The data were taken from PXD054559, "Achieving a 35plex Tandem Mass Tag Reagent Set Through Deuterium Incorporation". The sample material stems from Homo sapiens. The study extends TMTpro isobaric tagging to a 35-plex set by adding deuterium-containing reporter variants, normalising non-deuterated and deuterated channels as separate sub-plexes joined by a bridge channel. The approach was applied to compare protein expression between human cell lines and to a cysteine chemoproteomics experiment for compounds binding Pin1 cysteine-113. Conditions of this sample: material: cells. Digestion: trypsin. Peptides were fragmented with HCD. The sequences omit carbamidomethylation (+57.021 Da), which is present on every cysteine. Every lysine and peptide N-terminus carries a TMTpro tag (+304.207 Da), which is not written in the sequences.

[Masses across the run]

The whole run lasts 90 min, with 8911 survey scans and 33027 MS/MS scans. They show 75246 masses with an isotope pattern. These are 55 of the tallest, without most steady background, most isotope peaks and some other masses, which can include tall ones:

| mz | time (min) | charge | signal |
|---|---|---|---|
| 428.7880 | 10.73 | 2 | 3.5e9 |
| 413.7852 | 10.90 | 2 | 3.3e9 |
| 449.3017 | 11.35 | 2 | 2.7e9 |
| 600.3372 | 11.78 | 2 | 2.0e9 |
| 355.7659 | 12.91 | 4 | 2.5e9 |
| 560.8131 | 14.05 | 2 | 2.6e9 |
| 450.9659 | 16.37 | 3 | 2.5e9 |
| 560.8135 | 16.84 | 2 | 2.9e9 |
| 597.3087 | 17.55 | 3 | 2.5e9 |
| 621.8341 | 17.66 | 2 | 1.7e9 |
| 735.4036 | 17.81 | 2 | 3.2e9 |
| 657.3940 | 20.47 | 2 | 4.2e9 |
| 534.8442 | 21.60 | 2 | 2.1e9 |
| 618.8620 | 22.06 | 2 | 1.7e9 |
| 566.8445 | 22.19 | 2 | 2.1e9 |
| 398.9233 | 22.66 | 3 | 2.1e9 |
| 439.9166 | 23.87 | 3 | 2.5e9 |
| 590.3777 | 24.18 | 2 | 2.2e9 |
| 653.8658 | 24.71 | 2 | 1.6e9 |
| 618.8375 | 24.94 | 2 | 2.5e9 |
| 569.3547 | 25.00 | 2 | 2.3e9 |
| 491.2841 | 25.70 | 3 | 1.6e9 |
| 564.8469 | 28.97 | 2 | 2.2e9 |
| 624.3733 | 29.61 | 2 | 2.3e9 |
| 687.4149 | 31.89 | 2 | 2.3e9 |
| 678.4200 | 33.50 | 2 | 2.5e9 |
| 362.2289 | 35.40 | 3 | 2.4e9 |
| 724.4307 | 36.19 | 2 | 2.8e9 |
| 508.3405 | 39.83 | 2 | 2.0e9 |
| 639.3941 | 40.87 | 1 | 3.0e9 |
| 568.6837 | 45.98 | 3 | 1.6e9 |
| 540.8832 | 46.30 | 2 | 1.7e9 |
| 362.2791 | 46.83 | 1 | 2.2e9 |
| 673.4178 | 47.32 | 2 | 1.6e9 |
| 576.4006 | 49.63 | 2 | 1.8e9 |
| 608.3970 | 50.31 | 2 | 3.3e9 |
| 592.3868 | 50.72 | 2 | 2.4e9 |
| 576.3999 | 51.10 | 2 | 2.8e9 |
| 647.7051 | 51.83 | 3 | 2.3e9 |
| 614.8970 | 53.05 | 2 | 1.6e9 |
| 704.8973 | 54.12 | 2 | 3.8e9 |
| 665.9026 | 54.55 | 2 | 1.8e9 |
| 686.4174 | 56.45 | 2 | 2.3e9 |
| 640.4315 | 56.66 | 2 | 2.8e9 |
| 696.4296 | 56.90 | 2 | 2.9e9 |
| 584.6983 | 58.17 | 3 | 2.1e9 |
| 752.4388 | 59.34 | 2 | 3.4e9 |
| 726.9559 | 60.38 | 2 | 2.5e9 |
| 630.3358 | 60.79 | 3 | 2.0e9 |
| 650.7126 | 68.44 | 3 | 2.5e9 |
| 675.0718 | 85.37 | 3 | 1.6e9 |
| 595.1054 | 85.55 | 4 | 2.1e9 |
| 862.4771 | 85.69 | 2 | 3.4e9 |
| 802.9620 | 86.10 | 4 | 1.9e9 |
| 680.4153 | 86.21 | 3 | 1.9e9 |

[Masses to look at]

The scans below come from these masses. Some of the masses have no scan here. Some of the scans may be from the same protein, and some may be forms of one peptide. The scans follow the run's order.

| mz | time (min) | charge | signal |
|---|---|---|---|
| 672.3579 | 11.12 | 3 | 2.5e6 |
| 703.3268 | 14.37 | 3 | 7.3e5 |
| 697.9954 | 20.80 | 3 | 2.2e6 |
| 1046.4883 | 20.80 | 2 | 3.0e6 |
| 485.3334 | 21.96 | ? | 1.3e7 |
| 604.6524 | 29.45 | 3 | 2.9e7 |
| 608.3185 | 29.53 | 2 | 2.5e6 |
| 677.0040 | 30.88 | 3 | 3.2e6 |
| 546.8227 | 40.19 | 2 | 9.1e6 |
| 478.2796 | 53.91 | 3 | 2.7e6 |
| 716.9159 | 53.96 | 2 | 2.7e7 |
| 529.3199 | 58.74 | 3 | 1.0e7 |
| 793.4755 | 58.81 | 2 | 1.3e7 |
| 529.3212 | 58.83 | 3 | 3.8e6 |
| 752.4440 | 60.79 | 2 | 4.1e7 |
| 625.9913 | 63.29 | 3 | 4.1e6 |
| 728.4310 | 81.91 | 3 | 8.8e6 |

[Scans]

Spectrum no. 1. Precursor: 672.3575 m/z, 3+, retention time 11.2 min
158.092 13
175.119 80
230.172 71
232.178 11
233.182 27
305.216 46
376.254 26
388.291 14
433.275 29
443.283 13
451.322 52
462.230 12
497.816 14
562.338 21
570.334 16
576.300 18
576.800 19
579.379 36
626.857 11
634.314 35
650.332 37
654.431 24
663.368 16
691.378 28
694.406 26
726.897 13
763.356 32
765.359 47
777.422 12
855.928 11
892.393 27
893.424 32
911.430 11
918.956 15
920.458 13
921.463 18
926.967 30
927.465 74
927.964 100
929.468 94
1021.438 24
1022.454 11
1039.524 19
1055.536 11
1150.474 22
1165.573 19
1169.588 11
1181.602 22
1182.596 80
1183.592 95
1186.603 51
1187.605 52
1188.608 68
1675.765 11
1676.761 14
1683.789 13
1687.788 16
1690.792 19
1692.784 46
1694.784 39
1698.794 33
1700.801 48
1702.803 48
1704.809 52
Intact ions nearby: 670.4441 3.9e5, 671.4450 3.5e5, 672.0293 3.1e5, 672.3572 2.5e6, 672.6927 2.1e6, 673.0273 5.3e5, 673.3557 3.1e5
Peak identities: 175.119 [y1 +R], 462.230 [y4 +ASE], 634.314 [y6 +AT], 763.356 [y7 +E], 892.393 [y8 +E], 1021.438 [y9 +E], 1150.474 [y10 +E], 433.275 [b1 +Q], 497.816 [b3^2 +KE], 562.338 [b4^2 +E], 626.857 [b5^2 +E], 691.378 [b6^2 +E], 726.897 [b7^2 +A], 777.422 [b8^2 +T], 158.092 [y1-NH3], 305.216 [cleaved tag]
Putative IDs: {"QKEEEEATASER": "very strong"}
From: G patch domain-containing protein 4 (GPATCH4, Q5T3I0)

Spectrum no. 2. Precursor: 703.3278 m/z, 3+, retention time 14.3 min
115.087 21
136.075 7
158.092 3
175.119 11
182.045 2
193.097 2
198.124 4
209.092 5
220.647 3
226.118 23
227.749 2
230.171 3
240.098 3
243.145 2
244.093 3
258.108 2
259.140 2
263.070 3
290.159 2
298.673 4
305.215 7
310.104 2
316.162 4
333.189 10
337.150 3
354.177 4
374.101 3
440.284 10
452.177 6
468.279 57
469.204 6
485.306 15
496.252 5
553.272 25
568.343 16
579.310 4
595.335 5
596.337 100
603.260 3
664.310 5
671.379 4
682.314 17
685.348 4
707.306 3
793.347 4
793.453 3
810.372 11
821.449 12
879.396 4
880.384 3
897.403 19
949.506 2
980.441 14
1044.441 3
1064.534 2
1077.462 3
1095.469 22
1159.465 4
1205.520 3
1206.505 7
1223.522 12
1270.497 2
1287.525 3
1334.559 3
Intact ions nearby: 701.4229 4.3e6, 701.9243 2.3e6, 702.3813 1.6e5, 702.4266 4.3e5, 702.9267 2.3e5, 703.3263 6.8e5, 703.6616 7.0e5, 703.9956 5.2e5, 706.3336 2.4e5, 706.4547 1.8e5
Peak identities: 175.119 [y1 +R], 333.189 [y3 +GT], 496.252 [y4 +Y], 553.272 [y5 +G], 682.314 [y6 +E], 810.372 [y7 +Q], 897.403 [y8 +S], 1044.441 [y9 +M(+15.99)], 1159.465 [y10 +D], 1287.525 [y11 +Q], 468.279 [b1 +Y], 596.337 [b2 +Q], 821.449 [b4 +PQ], 949.506 [b5 +Q], 1064.534 [b6 +D], 158.092 [y1-NH3], 259.140 [y2-NH3], 316.162 [y3-NH3], 664.310 [y6-H2O], 793.347 [y7-NH3], 879.396 [y8-H2O], 880.384 [y8-NH3], 980.441 [y9-CH4SO], 1095.469 [y10-CH4SO], 1223.522 [y11-CH4SO], 1270.497 [y11-NH3], 579.310 [b2-NH3], 440.284 [a1], 568.343 [a2], 793.453 [a4], 198.124 [QP-CO internal], 226.118 [QP internal], 240.098 [QE-H2O internal], 244.093 [QD internal], 258.108 [QE internal], 263.070 [DM(+15.99) internal], 354.177 [QPQ internal], 469.204 [PQQD internal], 136.075 [Y immonium], 305.215 [cleaved tag]
Putative IDs: {"YQPQQDM(+15.99)SQEGYGTR": "very strong"}
From: AT-rich interactive domain-containing protein 1B (ARID1B, Q8NFD5)

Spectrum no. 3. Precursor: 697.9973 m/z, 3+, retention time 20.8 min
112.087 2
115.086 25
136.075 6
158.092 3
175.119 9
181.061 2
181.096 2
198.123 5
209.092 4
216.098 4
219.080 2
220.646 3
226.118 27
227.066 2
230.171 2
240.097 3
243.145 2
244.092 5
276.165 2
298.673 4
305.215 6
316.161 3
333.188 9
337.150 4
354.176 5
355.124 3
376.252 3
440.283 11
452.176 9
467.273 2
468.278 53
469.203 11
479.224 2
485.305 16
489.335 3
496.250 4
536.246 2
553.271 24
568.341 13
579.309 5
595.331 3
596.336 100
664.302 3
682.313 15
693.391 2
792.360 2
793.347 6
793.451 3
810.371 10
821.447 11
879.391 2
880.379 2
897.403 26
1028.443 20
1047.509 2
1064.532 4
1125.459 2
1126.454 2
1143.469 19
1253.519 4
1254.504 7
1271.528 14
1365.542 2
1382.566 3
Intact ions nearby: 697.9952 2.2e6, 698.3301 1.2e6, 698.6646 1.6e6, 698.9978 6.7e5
Relative to scan 2, this peptide measures about 15.99 Da lighter. The peaks in common include that scan's b6, y1, y3, y4, y5, y6, y7 and y8. Moved by the same mass: that scan's y9 to 1028.443, y10 to 1143.469, y11 to 1271.528.
Peak identities: 175.119 [y1 +R], 276.165 [y2 +T], 333.188 [y3 +G], 496.250 [y4 +Y], 553.271 [y5 +G], 682.313 [y6 +E], 810.371 [y7 +Q], 897.403 [y8 +S], 1028.443 [y9 +M], 1143.469 [y10 +D], 1271.528 [y11 +Q], 468.278 [b1 +Y], 596.336 [b2 +Q], 693.391 [b3 +P], 821.447 [b4 +Q], 1064.532 [b6 +QD], 158.092 [y1-NH3], 316.161 [y3-NH3], 479.224 [y4-NH3], 536.246 [y5-NH3], 664.302 [y6-H2O], 792.360 [y7-H2O], 793.347 [y7-NH3], 879.391 [y8-H2O], 880.379 [y8-NH3], 1125.459 [y10-H2O], 1126.454 [y10-NH3], 1253.519 [y11-H2O], 1254.504 [y11-NH3], 1382.566 [y12-NH3], 579.309 [b2-NH3], 1047.509 [b6-NH3], 440.283 [a1], 568.341 [a2], 793.451 [a4], 198.123 [QP-CO internal], 216.098 [SQ internal], 219.080 [MS internal], 226.118 [QP internal], 244.092 [QD internal], 354.176 [QPQ internal], 469.203 [PQQD internal], 112.087 [R-NH3 immonium], 136.075 [Y immonium], 305.215 [cleaved tag]
Putative IDs: {"YQPQQDMSQEGYGTR": "very strong"}
From: AT-rich interactive domain-containing protein 1B (ARID1B, Q8NFD5)

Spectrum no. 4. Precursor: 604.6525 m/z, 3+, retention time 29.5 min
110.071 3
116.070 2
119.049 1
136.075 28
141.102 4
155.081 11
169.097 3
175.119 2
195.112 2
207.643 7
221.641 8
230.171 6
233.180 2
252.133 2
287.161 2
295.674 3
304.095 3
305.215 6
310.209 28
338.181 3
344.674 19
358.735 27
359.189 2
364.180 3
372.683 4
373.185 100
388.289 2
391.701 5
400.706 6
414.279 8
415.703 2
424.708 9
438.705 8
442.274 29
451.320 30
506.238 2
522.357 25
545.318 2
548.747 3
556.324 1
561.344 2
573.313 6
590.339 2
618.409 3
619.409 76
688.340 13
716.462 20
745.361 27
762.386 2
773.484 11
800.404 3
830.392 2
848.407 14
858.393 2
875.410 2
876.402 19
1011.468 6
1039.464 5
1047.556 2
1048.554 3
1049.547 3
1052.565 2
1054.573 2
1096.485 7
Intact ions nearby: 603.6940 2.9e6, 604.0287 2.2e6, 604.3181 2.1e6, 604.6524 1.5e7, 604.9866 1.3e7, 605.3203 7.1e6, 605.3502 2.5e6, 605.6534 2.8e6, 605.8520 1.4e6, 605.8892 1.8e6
Peak identities: 451.320 [y1 +K], 522.357 [y2 +A], 619.409 [y3 +P], 310.209 [y3^2], 716.462 [y4 +P], 358.735 [y4^2], 773.484 [y5 +G], 442.274 [b1 +H], 221.641 [b1^2], 573.313 [b2 +M], 287.161 [b2^2], 688.340 [b3 +D], 344.674 [b3^2], 745.361 [b4 +G], 373.185 [b4^2], 876.402 [b5 +M], 438.705 [b5^2], 1039.464 [b6 +Y], 1096.485 [b7 +G], 548.747 [b7^2], 364.180 [b4-H2O^2], 858.393 [b5-H2O], 414.279 [a1], 545.318 [a2], 848.407 [a5], 1011.468 [a6], 141.102 [PA-CO internal], 155.081 [GP internal], 169.097 [PA internal], 195.112 [PP internal], 252.133 [GPP internal], 304.095 [MDG internal], 110.071 [H immonium], 136.075 [Y immonium], 305.215 [cleaved tag]
Putative IDs: {"HMDGMYGPPAK": "very strong"}
From: AT-rich interactive domain-containing protein 1B (ARID1B, Q8NFD5)

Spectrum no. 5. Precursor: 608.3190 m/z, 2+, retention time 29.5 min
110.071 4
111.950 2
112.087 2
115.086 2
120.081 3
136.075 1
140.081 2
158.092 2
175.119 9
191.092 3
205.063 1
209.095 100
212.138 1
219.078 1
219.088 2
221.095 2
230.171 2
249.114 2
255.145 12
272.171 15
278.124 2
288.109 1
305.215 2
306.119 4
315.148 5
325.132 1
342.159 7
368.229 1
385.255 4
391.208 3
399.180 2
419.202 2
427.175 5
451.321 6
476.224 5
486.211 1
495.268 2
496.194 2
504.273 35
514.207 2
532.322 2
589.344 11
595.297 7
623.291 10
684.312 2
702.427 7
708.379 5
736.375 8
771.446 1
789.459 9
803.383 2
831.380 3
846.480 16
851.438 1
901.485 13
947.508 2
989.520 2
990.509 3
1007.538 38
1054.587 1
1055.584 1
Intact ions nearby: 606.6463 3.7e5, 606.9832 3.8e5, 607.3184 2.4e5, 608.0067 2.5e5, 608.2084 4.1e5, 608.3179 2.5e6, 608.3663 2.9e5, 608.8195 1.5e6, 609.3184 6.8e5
Peak identities: no ion series assigned
Putative IDs: not identified

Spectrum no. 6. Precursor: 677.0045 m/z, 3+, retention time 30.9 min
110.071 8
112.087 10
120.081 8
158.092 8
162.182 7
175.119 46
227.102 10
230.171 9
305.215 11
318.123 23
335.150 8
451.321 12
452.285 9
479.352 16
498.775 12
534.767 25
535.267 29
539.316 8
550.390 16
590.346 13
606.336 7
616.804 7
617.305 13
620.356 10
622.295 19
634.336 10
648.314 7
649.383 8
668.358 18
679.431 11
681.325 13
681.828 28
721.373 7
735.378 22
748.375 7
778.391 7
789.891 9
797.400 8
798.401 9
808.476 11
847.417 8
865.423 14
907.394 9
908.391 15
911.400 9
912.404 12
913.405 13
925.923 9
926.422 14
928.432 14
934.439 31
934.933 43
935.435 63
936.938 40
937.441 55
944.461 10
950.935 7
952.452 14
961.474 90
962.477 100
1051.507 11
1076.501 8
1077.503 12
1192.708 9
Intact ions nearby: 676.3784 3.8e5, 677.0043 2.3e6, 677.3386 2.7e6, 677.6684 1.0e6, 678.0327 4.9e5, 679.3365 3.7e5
Peak identities: 175.119 [y1 +R], 335.150 [y2 +C], 535.267 [y4 +TV], 622.295 [y5 +S], 735.378 [y6 +L], 961.474 [y8 +PE], 1076.501 [y9 +D], 616.804 [y10^2 +R], 681.325 [y11^2 +E], 452.285 [b1 +F], 539.316 [b2 +S], 668.358 [b3 +E], 797.400 [b4 +E], 534.767 [b6^2 +RD], 798.401 [b11^2], 158.092 [y1-NH3], 318.123 [y2-NH3], 944.461 [y8-NH3], 1051.507 [b6-NH3], 789.891 [b11-NH3^2], 112.087 [R-NH3 immonium], 120.081 [F immonium], 305.215 [cleaved tag], 962.477 [y8 13C]
Putative IDs: {"FSEERDPELSTVCR": "very strong"}
From: tRNA-uridine aminocarboxypropyltransferase 2 (DTWD2, Q8NBA8)

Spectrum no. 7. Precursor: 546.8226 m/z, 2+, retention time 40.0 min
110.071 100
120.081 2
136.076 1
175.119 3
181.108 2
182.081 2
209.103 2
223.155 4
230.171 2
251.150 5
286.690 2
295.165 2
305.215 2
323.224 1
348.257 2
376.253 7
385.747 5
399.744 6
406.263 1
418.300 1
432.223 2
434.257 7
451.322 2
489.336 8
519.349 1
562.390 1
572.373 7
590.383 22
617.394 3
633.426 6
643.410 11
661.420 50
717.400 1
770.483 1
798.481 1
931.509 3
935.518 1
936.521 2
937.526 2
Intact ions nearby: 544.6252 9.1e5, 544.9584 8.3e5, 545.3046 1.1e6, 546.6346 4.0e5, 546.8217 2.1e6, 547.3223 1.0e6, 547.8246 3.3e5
Peak identities: 182.081 [y1 +Y], 295.165 [y2 +L], 432.223 [y3 +H], 717.400 [y6 +LTA], 376.253 [b1 +A], 489.336 [b2 +L], 590.383 [b3 +T], 661.420 [b4 +A], 798.481 [b5 +H], 399.744 [b5^2], 572.373 [b3-H2O], 643.410 [b4-H2O], 348.257 [a1], 562.390 [a3], 633.426 [a4], 770.483 [a5], 181.108 [AH-CO internal], 209.103 [AH internal], 223.155 [HL-CO internal], 251.150 [HL internal], 110.071 [H immonium], 136.076 [Y immonium], 305.215 [cleaved tag]
Putative IDs: {"ALTAHLY": "very strong"}
From: Arfaptin-2 (ARFIP2, P53365)

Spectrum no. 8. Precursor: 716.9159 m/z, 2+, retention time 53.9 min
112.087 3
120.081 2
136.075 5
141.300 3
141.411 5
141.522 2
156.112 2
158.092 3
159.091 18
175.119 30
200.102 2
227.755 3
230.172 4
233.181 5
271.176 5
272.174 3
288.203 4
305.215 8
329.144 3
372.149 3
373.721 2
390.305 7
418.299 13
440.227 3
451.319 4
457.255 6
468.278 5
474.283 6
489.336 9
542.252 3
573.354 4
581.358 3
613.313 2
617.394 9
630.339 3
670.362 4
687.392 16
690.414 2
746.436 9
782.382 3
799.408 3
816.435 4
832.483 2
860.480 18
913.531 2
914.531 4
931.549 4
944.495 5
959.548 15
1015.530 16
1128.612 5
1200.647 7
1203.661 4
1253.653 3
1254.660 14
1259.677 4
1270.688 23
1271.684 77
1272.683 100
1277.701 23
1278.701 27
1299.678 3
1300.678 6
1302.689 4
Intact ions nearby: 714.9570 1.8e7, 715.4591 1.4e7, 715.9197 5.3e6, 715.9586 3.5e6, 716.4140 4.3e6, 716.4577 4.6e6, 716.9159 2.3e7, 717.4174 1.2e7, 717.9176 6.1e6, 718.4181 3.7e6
Peak identities: 175.119 [y1 +R], 288.203 [y2 +L], 474.283 [y3 +W], 573.354 [y4 +V], 687.392 [y5 +N], 816.435 [y6 +E], 944.495 [y7 +Q], 1015.530 [y8 +A], 418.299 [b1 +L], 489.336 [b2 +A], 617.394 [b3 +Q], 746.436 [b4 +E], 860.480 [b5 +N], 959.548 [b6 +V], 158.092 [y1-NH3], 271.176 [y2-NH3], 457.255 [y3-NH3], 670.362 [y5-NH3], 799.408 [y6-NH3], 390.305 [a1], 832.483 [a5], 931.549 [a6], 329.144 [AQE internal], 372.149 [QEN internal], 112.087 [R-NH3 immonium], 159.091 [W immonium], 305.215 [cleaved tag]
Putative IDs: {"LAQENVWLR": "very strong"}
From: Kinesin light chain 3 (KLC3, Q6P597)

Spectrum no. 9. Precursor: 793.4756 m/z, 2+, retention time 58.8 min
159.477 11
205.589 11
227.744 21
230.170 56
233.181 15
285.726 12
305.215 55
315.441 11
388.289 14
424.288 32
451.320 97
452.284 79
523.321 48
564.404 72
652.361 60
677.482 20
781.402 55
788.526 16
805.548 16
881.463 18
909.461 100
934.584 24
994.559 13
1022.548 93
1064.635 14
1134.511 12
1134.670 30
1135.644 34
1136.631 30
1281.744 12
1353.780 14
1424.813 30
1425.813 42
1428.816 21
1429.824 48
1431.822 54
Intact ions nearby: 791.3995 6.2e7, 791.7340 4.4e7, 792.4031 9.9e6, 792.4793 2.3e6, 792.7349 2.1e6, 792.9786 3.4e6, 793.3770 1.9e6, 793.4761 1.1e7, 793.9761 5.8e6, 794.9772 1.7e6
Peak identities: 451.320 [y1 +K], 564.404 [y2 +L], 677.482 [y3 +L], 805.548 [y4 +Q], 934.584 [y5 +E], 1134.670 [y7 +AE], 452.284 [b1 +F], 523.321 [b2 +A], 652.361 [b3 +E], 781.402 [b4 +E], 909.461 [b5 +Q], 1022.548 [b6 +L], 1135.644 [b7 +L], 788.526 [y4-NH3], 424.288 [a1], 881.463 [a5], 994.559 [a6], 305.215 [cleaved tag]
Putative IDs: {"FAEEQLLK": "very strong"}
From: G patch domain-containing protein 4 (GPATCH4, Q5T3I0)

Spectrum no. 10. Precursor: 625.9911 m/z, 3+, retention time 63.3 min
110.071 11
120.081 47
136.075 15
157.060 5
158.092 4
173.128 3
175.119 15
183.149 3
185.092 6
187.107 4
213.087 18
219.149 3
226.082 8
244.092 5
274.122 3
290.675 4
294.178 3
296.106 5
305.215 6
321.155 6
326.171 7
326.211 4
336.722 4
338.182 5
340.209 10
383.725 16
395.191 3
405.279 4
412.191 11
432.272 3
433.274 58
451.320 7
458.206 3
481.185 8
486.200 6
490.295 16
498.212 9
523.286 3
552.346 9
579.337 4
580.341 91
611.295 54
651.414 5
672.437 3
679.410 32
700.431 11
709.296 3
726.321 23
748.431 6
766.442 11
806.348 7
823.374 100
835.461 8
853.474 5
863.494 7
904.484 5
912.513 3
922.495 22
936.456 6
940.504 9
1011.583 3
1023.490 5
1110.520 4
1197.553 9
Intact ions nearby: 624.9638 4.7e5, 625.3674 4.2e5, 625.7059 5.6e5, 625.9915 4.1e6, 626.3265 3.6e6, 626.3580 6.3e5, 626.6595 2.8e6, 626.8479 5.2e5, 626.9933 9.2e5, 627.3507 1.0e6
Peak identities: 175.119 [y1 +R], 338.182 [y2 +Y], 498.212 [y3 +C], 611.295 [y4 +I], 726.321 [y5 +D], 823.374 [y6 +P], 412.191 [y6^2], 936.456 [y7 +L], 1023.490 [y8 +S], 1110.520 [y9 +S], 1197.553 [y10 +S], 433.274 [b1 +Q], 580.341 [b2 +F], 679.410 [b3 +V], 766.442 [b4 +S], 853.474 [b5 +S], 940.504 [b6 +S], 158.092 [y1-NH3], 321.155 [y2-NH3], 481.185 [y3-NH3], 709.296 [y5-NH3], 806.348 [y6-NH3], 748.431 [b4-H2O], 835.461 [b5-H2O], 922.495 [b6-H2O], 405.279 [a1], 552.346 [a2], 651.414 [a3], 912.513 [a6], 185.092 [PD-CO internal], 187.107 [VS internal], 213.087 [PD internal], 274.122 [IC internal], 326.171 [LPD internal], 486.200 [PDIC internal], 120.081 [F immonium], 136.075 [Y immonium], 305.215 [cleaved tag]
Putative IDs: {"QFVSSSLPDICYR": "very strong"}
From: CCHC-type zinc finger nucleic acid binding protein (CNBP, P62633)

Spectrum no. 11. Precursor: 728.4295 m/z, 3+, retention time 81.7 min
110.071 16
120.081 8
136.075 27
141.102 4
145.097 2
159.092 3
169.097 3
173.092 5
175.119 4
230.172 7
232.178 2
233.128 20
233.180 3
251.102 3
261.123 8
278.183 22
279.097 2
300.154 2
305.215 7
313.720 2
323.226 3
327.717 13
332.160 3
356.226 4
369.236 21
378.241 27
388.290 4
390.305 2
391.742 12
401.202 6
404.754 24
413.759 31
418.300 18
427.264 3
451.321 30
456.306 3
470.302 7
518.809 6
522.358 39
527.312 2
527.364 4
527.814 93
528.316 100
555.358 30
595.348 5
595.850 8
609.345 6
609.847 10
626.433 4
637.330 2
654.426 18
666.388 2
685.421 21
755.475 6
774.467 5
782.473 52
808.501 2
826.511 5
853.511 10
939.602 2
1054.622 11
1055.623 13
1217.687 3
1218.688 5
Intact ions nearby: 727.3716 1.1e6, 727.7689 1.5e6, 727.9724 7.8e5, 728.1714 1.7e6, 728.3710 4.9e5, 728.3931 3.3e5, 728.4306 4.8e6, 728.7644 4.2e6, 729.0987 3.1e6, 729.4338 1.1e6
Peak identities: 451.321 [y1 +K], 522.358 [y2 +A], 685.421 [y3 +Y], 782.473 [y4 +P], 391.742 [y4^2], 853.511 [y5 +A], 418.300 [b1 +L], 555.358 [b2 +H], 278.183 [b2^2], 654.426 [b3 +V], 327.717 [b3^2], 755.475 [b4 +T], 378.241 [b4^2], 826.511 [b5 +A], 413.759 [b5^2], 939.602 [b6 +L], 470.302 [b6^2], 1054.622 [b7 +D], 527.814 [b7^2], 1217.687 [b8 +Y], 609.345 [b8^2], 369.236 [b4-H2O^2], 808.501 [b5-H2O], 404.754 [b5-H2O^2], 518.809 [b7-H2O^2], 390.305 [a1], 527.364 [a2], 626.433 [a3], 141.102 [AP-CO internal], 145.097 [TA-CO internal], 169.097 [AP internal], 173.092 [TA internal], 233.128 [PY-CO internal], 251.102 [DY-CO internal], 261.123 [PY internal], 279.097 [DY internal], 300.154 [ALD internal], 332.160 [APY internal], 401.202 [TALD internal], 110.071 [H immonium], 136.075 [Y immonium], 305.215 [cleaved tag], 528.316 [b7^2 13C], 1055.623 [b7 13C]
Putative IDs: {"LHVTALDYLAPYAK": "very strong"}
From: 60S ribosome subunit biogenesis protein NIP7 homolog (NIP7, Q9Y221)

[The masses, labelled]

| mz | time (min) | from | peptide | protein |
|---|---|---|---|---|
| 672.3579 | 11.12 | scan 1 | QKEEEEATASER | GPATCH4 |
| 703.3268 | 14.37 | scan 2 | YQPQQDM(+15.99)SQEGYGTR | ARID1B |
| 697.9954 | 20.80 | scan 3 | YQPQQDMSQEGYGTR | ARID1B |
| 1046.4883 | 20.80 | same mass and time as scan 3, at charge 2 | YQPQQDMSQEGYGTR | ARID1B |
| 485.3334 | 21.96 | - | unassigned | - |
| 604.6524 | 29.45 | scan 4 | HMDGMYGPPAK | ARID1B |
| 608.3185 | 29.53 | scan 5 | unassigned | - |
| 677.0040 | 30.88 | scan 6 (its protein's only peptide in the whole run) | FSEERDPELSTVCR | DTWD2 (rests on one peptide) |
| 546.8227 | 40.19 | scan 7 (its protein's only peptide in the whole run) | ALTAHLY | ARFIP2 (rests on one peptide) |
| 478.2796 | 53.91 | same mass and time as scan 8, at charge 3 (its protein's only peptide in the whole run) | LAQENVWLR | KLC3 (rests on one peptide) |
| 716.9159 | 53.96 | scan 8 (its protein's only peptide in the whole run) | LAQENVWLR | KLC3 (rests on one peptide) |
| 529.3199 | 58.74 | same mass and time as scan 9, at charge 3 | FAEEQLLK | GPATCH4 |
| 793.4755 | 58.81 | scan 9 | FAEEQLLK | GPATCH4 |
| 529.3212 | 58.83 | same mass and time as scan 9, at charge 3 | FAEEQLLK | GPATCH4 |
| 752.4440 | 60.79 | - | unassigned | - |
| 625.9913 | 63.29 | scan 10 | QFVSSSLPDICYR | CNBP |
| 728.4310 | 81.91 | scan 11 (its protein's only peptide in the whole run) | LHVTALDYLAPYAK | NIP7 (rests on one peptide) |

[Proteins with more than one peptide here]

- Scans 1 and 9: 2 peptides of G patch domain-containing protein 4 (GPATCH4, Q5T3I0). These scans cover residues 14-21 and 211-222 of its 446 residues.
- Scans 2, 3 and 4: 2 peptides of AT-rich interactive domain-containing protein 1B (ARID1B, Q8NFD5). These scans cover residues 708-722 and 1445-1455 of its 2319 residues.